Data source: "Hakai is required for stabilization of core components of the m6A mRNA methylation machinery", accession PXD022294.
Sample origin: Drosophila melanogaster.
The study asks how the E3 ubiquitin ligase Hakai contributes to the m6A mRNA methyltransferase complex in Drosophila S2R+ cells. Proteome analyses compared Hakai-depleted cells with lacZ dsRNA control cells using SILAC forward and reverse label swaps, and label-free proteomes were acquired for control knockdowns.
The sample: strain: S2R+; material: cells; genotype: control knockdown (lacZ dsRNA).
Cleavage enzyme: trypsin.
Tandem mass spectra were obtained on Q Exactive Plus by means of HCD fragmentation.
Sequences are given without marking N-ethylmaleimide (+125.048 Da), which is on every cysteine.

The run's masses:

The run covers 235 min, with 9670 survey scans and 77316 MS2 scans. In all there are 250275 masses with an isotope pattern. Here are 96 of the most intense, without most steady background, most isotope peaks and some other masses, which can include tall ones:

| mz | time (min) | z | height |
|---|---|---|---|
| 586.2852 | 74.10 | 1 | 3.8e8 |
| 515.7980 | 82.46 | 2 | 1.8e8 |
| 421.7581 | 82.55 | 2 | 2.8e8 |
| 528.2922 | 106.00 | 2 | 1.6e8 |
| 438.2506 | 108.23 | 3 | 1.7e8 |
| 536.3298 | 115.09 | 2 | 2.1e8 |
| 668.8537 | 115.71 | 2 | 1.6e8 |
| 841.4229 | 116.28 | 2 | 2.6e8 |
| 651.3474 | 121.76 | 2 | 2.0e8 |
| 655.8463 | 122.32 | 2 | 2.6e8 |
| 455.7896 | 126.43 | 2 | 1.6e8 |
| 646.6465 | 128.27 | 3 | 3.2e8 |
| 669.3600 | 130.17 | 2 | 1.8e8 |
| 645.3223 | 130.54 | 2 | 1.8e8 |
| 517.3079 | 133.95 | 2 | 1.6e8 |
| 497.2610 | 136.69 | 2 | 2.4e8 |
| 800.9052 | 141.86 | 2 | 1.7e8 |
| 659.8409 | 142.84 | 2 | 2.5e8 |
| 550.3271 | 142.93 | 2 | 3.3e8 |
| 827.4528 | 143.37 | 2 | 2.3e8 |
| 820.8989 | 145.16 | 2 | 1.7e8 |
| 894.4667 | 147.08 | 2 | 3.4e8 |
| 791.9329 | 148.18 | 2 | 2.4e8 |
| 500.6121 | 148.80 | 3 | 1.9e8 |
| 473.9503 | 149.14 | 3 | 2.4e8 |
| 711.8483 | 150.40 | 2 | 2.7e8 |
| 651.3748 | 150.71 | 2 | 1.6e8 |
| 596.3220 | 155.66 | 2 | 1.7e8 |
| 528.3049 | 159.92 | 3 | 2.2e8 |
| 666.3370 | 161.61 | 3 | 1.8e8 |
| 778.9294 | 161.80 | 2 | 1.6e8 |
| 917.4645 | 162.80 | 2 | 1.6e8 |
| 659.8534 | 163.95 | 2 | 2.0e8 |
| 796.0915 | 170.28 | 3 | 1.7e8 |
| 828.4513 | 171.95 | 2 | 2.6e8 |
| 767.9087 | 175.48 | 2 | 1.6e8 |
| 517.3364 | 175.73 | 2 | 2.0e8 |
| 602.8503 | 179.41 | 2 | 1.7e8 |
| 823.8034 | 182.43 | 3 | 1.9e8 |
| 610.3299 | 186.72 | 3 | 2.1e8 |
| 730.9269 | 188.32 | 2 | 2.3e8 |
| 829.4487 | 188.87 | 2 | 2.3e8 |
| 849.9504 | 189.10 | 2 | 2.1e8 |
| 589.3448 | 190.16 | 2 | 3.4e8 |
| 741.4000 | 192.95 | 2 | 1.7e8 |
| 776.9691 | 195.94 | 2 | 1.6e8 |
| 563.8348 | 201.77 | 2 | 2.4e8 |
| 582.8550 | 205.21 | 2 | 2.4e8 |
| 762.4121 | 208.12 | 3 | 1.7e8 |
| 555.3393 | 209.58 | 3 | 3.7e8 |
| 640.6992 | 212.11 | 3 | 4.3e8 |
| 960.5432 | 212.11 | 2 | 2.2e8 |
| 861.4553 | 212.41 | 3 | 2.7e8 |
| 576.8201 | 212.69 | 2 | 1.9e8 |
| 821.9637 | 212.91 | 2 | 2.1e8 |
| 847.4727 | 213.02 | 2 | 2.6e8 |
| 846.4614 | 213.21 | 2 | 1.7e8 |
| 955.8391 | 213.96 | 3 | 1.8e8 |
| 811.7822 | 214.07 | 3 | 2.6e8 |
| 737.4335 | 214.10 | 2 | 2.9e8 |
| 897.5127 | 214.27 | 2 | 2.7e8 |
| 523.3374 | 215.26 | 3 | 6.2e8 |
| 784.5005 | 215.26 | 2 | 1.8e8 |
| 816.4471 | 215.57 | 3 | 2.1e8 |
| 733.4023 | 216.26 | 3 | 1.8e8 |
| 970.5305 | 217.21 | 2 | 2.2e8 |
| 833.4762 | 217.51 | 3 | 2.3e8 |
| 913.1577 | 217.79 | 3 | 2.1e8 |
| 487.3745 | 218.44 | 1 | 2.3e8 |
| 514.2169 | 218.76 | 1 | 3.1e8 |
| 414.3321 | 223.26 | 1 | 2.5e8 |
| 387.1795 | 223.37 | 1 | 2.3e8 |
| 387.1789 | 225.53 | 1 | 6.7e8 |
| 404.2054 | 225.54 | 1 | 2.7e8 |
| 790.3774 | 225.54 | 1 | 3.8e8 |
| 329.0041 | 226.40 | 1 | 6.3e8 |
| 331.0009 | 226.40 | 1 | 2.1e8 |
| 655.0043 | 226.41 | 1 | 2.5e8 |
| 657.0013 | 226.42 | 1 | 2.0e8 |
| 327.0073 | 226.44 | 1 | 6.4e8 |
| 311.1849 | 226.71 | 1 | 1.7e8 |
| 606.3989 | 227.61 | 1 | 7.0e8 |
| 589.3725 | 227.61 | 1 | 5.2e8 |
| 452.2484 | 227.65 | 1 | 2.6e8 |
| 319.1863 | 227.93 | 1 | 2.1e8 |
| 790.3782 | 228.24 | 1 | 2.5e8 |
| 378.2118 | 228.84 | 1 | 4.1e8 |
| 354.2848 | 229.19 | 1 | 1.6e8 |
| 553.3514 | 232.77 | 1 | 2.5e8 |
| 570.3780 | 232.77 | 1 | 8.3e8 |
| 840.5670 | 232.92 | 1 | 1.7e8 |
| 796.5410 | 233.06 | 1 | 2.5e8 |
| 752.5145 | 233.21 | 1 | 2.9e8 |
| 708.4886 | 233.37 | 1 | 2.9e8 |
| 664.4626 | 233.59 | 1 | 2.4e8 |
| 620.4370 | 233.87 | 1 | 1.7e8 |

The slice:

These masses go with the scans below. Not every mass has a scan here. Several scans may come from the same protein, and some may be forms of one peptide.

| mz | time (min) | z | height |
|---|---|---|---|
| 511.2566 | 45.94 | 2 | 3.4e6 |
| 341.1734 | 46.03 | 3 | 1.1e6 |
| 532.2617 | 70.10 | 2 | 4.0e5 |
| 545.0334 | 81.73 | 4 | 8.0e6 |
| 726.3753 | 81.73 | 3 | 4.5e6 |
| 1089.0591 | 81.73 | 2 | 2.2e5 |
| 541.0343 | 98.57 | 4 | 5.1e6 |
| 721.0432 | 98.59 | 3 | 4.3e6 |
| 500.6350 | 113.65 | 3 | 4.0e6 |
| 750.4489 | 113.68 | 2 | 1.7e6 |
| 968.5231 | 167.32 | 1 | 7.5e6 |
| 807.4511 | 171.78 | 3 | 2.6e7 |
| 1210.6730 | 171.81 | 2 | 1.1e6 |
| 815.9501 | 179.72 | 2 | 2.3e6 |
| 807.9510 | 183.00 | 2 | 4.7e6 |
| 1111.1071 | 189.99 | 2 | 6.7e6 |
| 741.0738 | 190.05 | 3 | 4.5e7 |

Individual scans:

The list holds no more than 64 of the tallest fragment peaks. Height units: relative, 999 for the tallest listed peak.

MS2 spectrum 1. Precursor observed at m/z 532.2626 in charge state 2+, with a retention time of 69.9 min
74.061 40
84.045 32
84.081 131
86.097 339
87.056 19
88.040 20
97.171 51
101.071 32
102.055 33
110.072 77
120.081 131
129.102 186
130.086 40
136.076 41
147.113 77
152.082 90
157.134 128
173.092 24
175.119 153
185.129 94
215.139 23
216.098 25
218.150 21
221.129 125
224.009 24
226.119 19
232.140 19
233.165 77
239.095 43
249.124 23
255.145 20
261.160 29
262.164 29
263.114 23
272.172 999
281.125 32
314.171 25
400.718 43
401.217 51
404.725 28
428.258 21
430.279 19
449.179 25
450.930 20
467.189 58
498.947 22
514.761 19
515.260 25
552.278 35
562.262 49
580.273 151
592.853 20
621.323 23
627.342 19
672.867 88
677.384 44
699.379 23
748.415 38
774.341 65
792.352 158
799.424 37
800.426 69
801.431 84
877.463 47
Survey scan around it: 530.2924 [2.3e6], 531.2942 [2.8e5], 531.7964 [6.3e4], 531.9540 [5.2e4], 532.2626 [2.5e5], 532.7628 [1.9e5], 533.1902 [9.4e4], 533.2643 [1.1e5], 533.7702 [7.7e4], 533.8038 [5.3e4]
Peak labels: y2 = 272.172; immonium L/I = 86.097; b7 = 792.352; y1 = 175.119; b5 = 580.273; internal AI-CO = 157.134; internal AI = 185.129; a1 = 152.082; immonium H = 110.072; b7-H2O = 774.341; b4 = 467.189; b5-H2O = 562.262; immonium T = 74.061; a5 = 552.278; b2 = 281.125; b4-H2O = 449.179; b2-H2O = 263.114; immonium D = 88.040; y2-NH3 = 255.145
Proposed sequence: [Acetyl]-HTDAIPDPR (leaning, 80%); alternatively something else (doubtful, 20%)

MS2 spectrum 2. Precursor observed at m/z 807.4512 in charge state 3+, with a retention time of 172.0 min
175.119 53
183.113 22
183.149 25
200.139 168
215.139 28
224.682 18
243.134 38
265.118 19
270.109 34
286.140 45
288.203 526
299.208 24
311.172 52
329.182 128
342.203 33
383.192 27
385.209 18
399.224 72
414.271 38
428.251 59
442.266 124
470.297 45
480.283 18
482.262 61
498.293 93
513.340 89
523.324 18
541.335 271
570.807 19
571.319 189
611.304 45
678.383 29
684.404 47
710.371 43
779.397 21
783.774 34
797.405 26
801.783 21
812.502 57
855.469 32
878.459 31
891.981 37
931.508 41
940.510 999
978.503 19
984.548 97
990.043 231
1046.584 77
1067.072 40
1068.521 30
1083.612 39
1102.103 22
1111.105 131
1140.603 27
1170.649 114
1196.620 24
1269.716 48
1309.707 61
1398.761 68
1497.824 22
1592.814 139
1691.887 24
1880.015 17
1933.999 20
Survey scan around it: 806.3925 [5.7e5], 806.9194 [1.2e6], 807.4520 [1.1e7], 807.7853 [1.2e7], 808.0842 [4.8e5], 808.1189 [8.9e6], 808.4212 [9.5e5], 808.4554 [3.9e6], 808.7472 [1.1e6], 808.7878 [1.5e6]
Peak labels: y18++ = 940.510; y2 = 288.203; b5 = 541.335; y19++ = 990.043; y5 = 571.319; b2 = 200.139; y21++ = 1111.105; b3 = 329.182; b4 = 442.266; y11 = 1170.649; y9 = 984.548; a5 = 513.340; y20++ = 1046.584; y13 = 1398.761; internal PGDLV = 482.262; y7 = 812.502; y1 = 175.119; b3-H2O = 311.172; y12 = 1269.716; y6 = 684.404; internal GDL = 286.140; internal PGDLVE = 611.304; internal KEIV = 470.297; y18-H2O++ = 931.508; b21++ = 1067.072; y10 = 1083.612; a4 = 414.271; internal EI = 243.134; y17++ = 891.981; y22+++ = 783.774; internal PGD = 270.109; internal EIV = 342.203; b7-NH3 = 678.383; internal EI-CO = 215.139; internal PGDL = 383.192; b2-NH3 = 183.113; y21-H2O++ = 1102.103; y14 = 1497.824; precursor-NH3+++ = 801.783; internal GDLV = 385.209; b5-H2O = 523.324; y18 = 1880.015
Proposed sequence: AKEIVPGDLVEVSVGDKIPADIR (confident, 99%)

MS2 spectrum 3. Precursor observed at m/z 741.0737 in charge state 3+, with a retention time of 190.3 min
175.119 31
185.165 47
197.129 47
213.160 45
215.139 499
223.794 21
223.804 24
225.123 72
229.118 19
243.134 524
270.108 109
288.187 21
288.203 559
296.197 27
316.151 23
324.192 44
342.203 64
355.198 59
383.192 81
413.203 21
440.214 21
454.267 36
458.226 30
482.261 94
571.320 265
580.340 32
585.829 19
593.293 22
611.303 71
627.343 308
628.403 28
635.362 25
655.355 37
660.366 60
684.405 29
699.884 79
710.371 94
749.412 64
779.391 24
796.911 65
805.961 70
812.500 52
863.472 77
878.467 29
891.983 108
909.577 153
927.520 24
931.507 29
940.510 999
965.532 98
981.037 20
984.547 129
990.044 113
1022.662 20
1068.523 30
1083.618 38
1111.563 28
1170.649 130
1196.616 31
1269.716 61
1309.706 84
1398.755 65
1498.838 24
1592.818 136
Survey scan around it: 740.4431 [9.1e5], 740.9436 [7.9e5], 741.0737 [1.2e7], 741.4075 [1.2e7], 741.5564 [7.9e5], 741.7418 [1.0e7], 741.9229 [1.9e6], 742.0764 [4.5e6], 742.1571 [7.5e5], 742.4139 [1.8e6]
Against scan 2, this peptide measures about 199.13 Da lighter. Shared peaks include that scan's y9, y10, y11, y12, y13, y17++, y18++ and y19++. Moved by the same mass: that scan's b4 to 243.134 (b2 here), b5 to 342.203 (b3 here).
Peak labels: y18++ = 940.510; y2 = 288.203; b2 = 243.134; a2 = 215.139; y18+++ = 627.343; y5 = 571.320; y11 = 1170.649; y9 = 984.547; y19++ = 990.044; internal PGD = 270.108; y17++ = 891.983; internal PGDLV = 482.261; internal PGDL = 383.192; y13++ = 699.884; y16++ = 863.472; b2-H2O = 225.123; b6 = 611.303; y15++ = 805.961; y13 = 1398.755; y14++ = 749.412; b3 = 342.203; y12 = 1269.716; y19+++ = 660.366; y7 = 812.500; internal IV-CO = 185.165; internal VP = 197.129; internal IV = 213.160; b3-H2O = 324.192; y10 = 1083.618; internal DKIP = 454.267; y1 = 175.119; y18-H2O++ = 931.507; y6 = 684.405; y12++ = 635.362; y8 = 927.520; internal EVS = 316.151; b6-H2O = 593.293; y19-H2O++ = 981.037; y11++ = 585.829; internal DL = 229.118
Proposed sequence: EIVPGDLVEVSVGDKIPADIR (confident, 99%)
Probable co-eluting peptide: AASDLLPIAPLVATK (2+), giving b5 = 458.226; y6 = 628.403; y9 = 909.577; y10 = 1022.662

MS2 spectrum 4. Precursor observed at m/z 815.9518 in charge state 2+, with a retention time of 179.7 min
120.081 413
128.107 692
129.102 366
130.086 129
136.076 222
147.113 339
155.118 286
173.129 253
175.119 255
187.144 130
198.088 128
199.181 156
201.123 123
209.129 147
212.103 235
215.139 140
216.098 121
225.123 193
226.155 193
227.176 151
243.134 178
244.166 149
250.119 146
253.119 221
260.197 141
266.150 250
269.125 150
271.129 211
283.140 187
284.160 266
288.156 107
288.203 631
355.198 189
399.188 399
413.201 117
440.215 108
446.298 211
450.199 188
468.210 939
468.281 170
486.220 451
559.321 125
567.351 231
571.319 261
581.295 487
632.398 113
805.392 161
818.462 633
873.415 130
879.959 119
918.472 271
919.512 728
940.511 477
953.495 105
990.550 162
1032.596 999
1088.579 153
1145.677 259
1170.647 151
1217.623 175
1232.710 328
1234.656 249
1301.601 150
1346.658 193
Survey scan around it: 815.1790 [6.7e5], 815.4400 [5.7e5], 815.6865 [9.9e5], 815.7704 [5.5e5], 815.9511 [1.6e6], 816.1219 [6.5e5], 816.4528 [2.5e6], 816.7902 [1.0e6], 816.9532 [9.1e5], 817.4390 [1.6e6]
Peak labels: y10 = 1032.596; b4-H2O = 468.210; y9 = 919.512; a1 = 128.107; y8 = 818.462; b5-H2O = 581.295; b4 = 486.220; b3 = 399.188; y1-H2O = 129.102; y1 = 147.113; y12 = 1232.710; y11 = 1145.677; internal SI-CO = 173.129; b2-H2O = 253.119; b2 = 271.129; y4 = 446.298; a2 = 243.134; internal IL-CO = 199.181; internal IL = 227.176; y2 = 260.197; internal LT = 215.139; internal LT-CO = 187.144; y1-NH3 = 130.086; internal QS-H2O = 198.088; internal SI = 201.123; internal QS = 216.098; y6 = 632.398
Proposed sequence: [Acetyl]-IDQSILTGESVSVIK (fairly confident, 90%)

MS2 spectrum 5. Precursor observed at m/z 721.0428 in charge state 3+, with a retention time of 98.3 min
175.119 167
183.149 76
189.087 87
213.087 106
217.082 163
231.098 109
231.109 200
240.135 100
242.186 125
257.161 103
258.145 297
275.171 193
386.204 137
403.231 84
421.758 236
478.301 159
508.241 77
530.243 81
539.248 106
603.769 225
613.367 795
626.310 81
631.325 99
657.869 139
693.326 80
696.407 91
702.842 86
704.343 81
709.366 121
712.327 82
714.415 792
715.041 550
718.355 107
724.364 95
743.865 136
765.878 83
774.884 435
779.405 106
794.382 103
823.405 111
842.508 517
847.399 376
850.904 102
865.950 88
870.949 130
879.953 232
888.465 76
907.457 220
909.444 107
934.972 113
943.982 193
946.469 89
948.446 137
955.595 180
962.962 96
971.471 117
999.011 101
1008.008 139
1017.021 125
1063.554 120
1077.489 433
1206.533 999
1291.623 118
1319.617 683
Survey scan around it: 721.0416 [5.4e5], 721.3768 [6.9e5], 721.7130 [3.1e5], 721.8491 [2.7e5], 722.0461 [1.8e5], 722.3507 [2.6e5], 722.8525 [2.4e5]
Peak labels: b10 = 1206.533; y5 = 613.367; y6 = 714.415; b11 = 1319.617; precursor-H2O+++ = 715.041; y7 = 842.508; b13++ = 774.884; b9 = 1077.489; b7 = 847.399; y2-NH3 = 258.145; y7++ = 421.758; b15++ = 879.953; b10++ = 603.769; b16++ = 943.982; y2 = 275.171; y8 = 955.595; internal SE = 217.082; y8++ = 478.301; y11++ = 657.869; b17++ = 1008.008; b8 = 948.446; y3-NH3 = 386.204; b15-H2O++ = 870.949; internal IK = 242.186; a11 = 1291.623; b16-H2O++ = 934.972; b14++ = 823.405; internal TE = 231.098; b6 = 718.355; b9++ = 539.248; internal TE-H2O = 213.087; y2-H2O = 257.161; b17-H2O++ = 999.011; b5 = 631.325; b12++ = 724.364; y6-H2O = 696.407; y16++ = 946.469; internal SE-CO = 189.087; y3 = 403.231; b13-H2O++ = 765.878; b9-H2O++ = 530.243
Proposed sequence: IRTEMSETEEIKTPLQQK (confident, 99%)

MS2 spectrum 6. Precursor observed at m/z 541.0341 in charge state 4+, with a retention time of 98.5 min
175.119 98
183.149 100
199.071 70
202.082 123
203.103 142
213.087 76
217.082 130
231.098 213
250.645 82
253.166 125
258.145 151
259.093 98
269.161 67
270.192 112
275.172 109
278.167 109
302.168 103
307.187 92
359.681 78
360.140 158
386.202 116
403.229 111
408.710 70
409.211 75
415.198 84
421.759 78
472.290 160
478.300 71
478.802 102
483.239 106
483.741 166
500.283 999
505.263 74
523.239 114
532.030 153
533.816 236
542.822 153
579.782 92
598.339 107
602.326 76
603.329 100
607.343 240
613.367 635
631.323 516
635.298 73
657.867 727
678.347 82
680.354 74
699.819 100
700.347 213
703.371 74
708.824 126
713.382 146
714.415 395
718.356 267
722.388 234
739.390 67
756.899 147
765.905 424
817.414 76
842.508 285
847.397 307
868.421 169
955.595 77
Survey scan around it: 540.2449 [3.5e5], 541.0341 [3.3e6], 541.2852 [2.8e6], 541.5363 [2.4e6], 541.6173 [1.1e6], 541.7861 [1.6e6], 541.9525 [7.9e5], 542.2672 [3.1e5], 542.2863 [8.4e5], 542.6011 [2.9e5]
Same neutral mass as scan 5, in a different charge state and at about the same time. Recurring here: that scan's y3, y5, y6, y7, y7++, y8, y8++ and y11++.
Peak labels: b4 = 500.283; y11++ = 657.867; y5 = 613.367; b5 = 631.323; y13++ = 765.905; y6 = 714.415; b7 = 847.397; y7 = 842.508; b6 = 718.356; y10++ = 607.343; y9-H2O++ = 533.816; y12++ = 722.388; internal TE = 231.098; b6-H2O = 700.347; a4 = 472.290; internal ETE = 360.140; y9++ = 542.822; y2-NH3 = 258.145; y13-H2O++ = 756.899; y12-H2O++ = 713.382; internal TE-CO = 203.103; internal SE = 217.082; b2-NH3 = 253.166; y3-NH3 = 386.202; b2 = 270.192; y3 = 403.229; y2 = 275.172; y10-H2O++ = 598.339; b12+++ = 483.239; a5 = 603.329; internal EE = 259.093; y5++ = 307.187; b7-H2O++ = 415.198; b4++ = 250.645; b6++ = 359.681; y7++ = 421.759; y8 = 955.595; internal TE-H2O = 213.087; y8++ = 478.300; internal SE-H2O = 199.071
Proposed sequence: IRTEMSETEEIKTPLQQK (confident, 99%)

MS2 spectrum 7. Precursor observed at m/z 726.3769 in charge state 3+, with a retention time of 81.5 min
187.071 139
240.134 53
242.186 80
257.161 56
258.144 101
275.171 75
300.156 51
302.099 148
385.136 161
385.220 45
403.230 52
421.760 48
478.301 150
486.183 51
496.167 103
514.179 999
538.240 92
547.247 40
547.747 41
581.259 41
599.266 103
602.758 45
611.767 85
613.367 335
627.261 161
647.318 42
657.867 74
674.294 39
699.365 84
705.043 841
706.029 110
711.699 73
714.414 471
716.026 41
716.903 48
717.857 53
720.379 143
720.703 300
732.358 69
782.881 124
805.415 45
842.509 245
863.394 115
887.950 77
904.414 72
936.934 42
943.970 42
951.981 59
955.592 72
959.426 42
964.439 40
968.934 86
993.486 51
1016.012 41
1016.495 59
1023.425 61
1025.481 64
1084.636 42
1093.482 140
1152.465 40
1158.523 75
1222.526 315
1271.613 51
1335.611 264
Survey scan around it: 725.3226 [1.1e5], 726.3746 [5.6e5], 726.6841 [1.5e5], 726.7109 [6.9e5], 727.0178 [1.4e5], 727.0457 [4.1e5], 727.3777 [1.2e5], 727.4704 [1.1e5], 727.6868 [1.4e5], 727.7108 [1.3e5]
Compared with scan 6, the neutral mass is about 16.00 Da heavier. The peaks in common include scan 6's y3, y5, y6, y7, y7++, y8, y8++ and y11++. Shifted by that mass: scan 6's b5 to 647.318, b7 to 863.394.
Peak labels: precursor-CH4SO+++ = 705.043; y6 = 714.414; y5 = 613.367; b10 = 1222.526; precursor-NH3+++ = 720.703; b11 = 1335.611; y7 = 842.509; y8++ = 478.301; precursor-H2O+++ = 720.379; b9 = 1093.482; b13++ = 782.881; b7 = 863.394; y2-NH3 = 258.144; b9-H2O++ = 538.240; b10++ = 611.767; internal IK = 242.186; b15++ = 887.950; b10-CH4SO = 1158.523; y2 = 275.171; y11++ = 657.867; y8 = 955.592; b12++ = 732.358; b16++ = 951.981; y2-H2O = 257.161; y3 = 403.230; b11-CH4SO = 1271.613; y7++ = 421.760; y3-H2O = 385.220; b10-H2O++ = 602.758; b5 = 647.318; y9 = 1084.636; b9++ isotope = 547.747; b17++ = 1016.012; b8 = 964.439; b9++ = 547.247
Proposed sequence: IRTEM[Oxidation]SETEEIKTPLQQK (confident, 99%)

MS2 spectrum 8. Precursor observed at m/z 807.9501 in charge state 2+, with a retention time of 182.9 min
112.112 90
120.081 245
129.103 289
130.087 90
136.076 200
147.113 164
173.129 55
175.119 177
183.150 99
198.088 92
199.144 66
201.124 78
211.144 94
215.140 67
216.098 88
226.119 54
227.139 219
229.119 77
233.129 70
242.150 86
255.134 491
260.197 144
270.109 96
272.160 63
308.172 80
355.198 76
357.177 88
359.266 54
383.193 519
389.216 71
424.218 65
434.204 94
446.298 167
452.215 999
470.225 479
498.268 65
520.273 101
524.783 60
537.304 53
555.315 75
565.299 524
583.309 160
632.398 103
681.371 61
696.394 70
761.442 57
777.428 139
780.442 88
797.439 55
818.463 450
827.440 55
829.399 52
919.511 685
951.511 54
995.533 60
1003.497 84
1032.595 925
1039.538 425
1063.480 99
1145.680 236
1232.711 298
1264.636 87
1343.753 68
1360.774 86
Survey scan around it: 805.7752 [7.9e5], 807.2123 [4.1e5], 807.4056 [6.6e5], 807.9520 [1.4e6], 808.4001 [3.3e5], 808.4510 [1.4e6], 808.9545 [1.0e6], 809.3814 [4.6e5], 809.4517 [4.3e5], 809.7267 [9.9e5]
Compared with scan 4, this peptide measures about 16.00 Da lighter. The peaks in common include that scan's y2, y4, y6, y8, y9, y10, y11 and y12. Moved by the same mass: scan 4's b3 to 383.193, b4 to 470.225.
Peak labels: b4-H2O = 452.215; y10 = 1032.595; y9 = 919.511; b5-H2O = 565.299; b3 = 383.193; b2 = 255.134; b4 = 470.225; y8 = 818.463; y12 = 1232.711; y1-H2O = 129.103; y11 = 1145.680; a2 = 227.139; y4 = 446.298; y1 = 147.113; b5 = 583.309; y2 = 260.197; y6 = 632.398; internal QS-H2O = 198.088; a1 = 112.112; y1-NH3 = 130.087; internal QS = 216.098; y13 = 1360.774; internal SI = 201.124; a3 = 355.198; a5 = 555.315; b6 = 696.394; y13-NH3 = 1343.753; internal LT = 215.140; internal LTG = 272.160; y7 = 761.442; b7 = 797.439; internal SI-CO = 173.129; y3 = 359.266
Proposed sequence: [Delta:H(2)C(2)]-IDQSILTGESVSVIK (fairly confident, 90%)

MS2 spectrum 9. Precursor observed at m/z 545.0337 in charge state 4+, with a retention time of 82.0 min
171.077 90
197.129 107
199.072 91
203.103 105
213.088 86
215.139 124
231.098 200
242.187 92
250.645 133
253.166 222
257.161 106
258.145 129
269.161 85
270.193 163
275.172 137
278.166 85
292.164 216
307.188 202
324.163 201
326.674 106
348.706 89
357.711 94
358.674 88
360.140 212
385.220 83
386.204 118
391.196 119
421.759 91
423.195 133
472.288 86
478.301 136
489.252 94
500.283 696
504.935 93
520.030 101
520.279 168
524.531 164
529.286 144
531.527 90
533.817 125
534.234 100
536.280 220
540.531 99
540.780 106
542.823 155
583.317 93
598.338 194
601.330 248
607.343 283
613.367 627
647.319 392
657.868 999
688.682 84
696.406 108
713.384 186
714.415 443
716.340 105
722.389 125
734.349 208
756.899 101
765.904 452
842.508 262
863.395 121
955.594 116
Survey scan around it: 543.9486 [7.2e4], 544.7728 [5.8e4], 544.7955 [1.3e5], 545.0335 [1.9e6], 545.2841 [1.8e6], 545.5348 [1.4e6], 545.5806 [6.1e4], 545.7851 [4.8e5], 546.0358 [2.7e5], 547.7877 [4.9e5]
Same neutral mass as scan 7, at another charge. The peaks in common include scan 7's y2, y5, y6, y7, y7++, y8, y8++ and y11++.
Peak labels: y11++ = 657.868; b4 = 500.283; y5 = 613.367; y13++ = 765.904; y6 = 714.415; b5 = 647.319; y10++ = 607.343; y7 = 842.508; b2-NH3 = 253.166; internal ETE = 360.140; b6 = 734.349; y5++ = 307.188; b5++ = 324.163; internal TE = 231.098; y10-H2O++ = 598.338; y12-H2O++ = 713.384; b2 = 270.193; y9++ = 542.823; y2 = 275.172; y8++ = 478.301; b4++ = 250.645; b7-H2O++ = 423.195; y2-NH3 = 258.145; y9-H2O++ = 533.817; y12++ = 722.389; b7 = 863.395; y3-NH3 = 386.204; y8 = 955.594; y6-H2O = 696.406; y2-H2O = 257.161; precursor-NH3++++ = 540.780; internal TE-CO = 203.103; b6-H2O = 716.340; y13-H2O++ = 756.899; internal RTEM[Oxidation] = 534.234; precursor-H2O++++ = 540.531; y6++ = 357.711; b5-CH4SO = 583.317; internal IK = 242.187; y7++ = 421.759; y6-H2O++ = 348.706; b6-H2O++ = 358.674; a4 = 472.288; internal TE-H2O = 213.088; y17+++ = 688.682; y3-H2O = 385.220
Proposed sequence: IRTEM[Oxidation]SETEEIKTPLQQK (confident, 99%)

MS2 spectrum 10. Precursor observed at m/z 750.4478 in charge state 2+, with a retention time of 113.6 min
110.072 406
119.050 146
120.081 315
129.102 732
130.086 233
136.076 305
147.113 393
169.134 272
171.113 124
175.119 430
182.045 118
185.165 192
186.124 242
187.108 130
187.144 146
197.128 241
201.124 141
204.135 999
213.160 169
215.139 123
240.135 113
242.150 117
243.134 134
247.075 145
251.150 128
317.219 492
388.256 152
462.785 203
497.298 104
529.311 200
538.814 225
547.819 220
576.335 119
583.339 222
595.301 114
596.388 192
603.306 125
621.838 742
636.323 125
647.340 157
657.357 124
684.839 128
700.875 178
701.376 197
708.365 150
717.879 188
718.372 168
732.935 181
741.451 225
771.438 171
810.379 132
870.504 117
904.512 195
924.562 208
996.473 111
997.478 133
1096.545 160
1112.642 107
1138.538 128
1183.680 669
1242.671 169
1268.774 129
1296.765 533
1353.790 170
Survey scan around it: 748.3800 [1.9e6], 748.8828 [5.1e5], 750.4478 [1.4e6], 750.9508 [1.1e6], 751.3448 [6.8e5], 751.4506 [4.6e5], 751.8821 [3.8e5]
Peak labels: y2 = 204.135; y1-H2O = 129.102; b13 = 1183.680; b14 = 1296.765; y3 = 317.219; y1 = 147.113; y2-H2O = 186.124; y1-NH3 = 130.086; precursor-H2O++ = 741.451; b13-H2O++ = 583.339; b12-H2O++ = 547.819; b10 = 924.562; b10++ = 462.785; y10 = 904.512; b6 = 596.388; b15 = 1353.790; y4 = 388.256; y2-NH3 = 187.108; a14 = 1268.774; y6 = 576.335; internal AIG = 242.150; b12 = 1112.642; b11-H2O++ = 497.298
Proposed sequence: ARGVVIGTGLSTAIGK (fairly confident, 90%)

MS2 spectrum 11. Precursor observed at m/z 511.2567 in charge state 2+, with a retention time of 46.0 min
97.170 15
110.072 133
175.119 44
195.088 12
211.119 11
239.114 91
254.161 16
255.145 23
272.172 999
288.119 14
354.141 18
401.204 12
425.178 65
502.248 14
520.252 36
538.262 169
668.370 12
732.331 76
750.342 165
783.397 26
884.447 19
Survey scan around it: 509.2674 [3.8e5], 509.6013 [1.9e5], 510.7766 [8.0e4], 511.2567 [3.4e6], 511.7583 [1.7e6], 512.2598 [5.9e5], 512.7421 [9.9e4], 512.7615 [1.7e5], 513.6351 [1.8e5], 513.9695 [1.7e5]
Peak labels: y2 = 272.172; b5 = 538.262; b7 = 750.342; immonium H = 110.072; b2 = 239.114; b7-H2O = 732.331; b4 = 425.178; y1 = 175.119; b5-H2O = 520.252; y7 = 783.397; y2-NH3 = 255.145; y8 = 884.447; b3 = 354.141; y2-H2O = 254.161; internal TDA = 288.119; precursor-H2O++ = 502.248; y6 = 668.370; internal TDAI = 401.204; a2 = 211.119
Proposed sequence: HTDAIPDPR (confident, 99%)

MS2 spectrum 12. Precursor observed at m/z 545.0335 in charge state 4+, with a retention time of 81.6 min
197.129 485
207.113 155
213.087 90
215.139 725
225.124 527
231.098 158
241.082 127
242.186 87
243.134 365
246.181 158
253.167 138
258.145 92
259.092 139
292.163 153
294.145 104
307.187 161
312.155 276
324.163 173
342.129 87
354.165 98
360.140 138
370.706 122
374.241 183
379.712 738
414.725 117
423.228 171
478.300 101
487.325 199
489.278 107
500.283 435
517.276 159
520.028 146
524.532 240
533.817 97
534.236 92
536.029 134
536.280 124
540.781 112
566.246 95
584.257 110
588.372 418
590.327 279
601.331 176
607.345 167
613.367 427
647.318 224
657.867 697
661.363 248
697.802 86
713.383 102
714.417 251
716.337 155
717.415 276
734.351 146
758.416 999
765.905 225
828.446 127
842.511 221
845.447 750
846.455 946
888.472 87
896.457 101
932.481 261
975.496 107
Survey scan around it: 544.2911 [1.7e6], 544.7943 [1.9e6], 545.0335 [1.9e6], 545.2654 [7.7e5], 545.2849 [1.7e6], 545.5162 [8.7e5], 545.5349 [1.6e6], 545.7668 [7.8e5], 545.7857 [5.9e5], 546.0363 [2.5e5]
The same precursor as scan 9 and at about the same time. Shared peaks include that scan's y5, y5++, y6, y7, y8++, y10++, y11++ and y13++.
Peak labels: y11++ = 657.867; b4 = 500.283; y5 = 613.367; y6 = 714.417; y13++ = 765.905; b5 = 647.318; y7 = 842.511; b5++ = 324.163; y10++ = 607.345; y5++ = 307.187; b6-H2O = 716.337; b6 = 734.351; b2-NH3 = 253.167; internal ETE = 360.140; precursor-NH3++++ = 540.781; y12-H2O++ = 713.383; y8++ = 478.300; y9-H2O++ = 533.817; internal RTEM[Oxidation] = 534.236; y2-NH3 = 258.145; internal ETE-H2O = 342.129
Proposed sequence: IRTEM[Oxidation]SETEEIKTPLQQK (confident, 99%)

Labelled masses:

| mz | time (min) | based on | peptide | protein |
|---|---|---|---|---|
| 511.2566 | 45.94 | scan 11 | HTDAIPDPR | SERCA |
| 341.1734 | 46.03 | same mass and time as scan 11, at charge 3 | HTDAIPDPR | SERCA |
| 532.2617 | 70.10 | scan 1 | [Acetyl]-HTDAIPDPR (uncertain) | SERCA, if the peptide is right |
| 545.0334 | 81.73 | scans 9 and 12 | IRTEM[Oxidation]SETEEIKTPLQQK | SERCA |
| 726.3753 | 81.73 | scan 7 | IRTEM[Oxidation]SETEEIKTPLQQK | SERCA |
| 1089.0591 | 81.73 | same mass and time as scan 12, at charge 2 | IRTEM[Oxidation]SETEEIKTPLQQK | SERCA |
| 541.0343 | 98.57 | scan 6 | IRTEMSETEEIKTPLQQK | SERCA |
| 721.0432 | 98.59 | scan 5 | IRTEMSETEEIKTPLQQK | SERCA |
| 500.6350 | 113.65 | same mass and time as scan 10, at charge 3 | ARGVVIGTGLSTAIGK | SERCA |
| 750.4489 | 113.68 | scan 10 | ARGVVIGTGLSTAIGK | SERCA |
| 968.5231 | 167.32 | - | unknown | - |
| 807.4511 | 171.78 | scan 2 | AKEIVPGDLVEVSVGDKIPADIR | SERCA |
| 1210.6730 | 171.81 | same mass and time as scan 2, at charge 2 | AKEIVPGDLVEVSVGDKIPADIR | SERCA |
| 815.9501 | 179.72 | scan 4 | [Acetyl]-IDQSILTGESVSVIK | SERCA |
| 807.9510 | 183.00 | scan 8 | [Delta:H(2)C(2)]-IDQSILTGESVSVIK | SERCA |
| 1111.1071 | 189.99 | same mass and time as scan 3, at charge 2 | EIVPGDLVEVSVGDKIPADIR | SERCA |
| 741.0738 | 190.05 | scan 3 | EIVPGDLVEVSVGDKIPADIR | SERCA |

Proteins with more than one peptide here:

- Scans 2, 3, 4, 5, 6, 7, 8, 9, 10, 11 and 12: 6 peptides of Calcium-transporting ATPase sarcoplasmic/endoplasmic reticulum type (SERCA, P22700). These scans cover residues 142-164, 175-198 and 219-252 of its 1020 residues. Scan 1 may belong here too.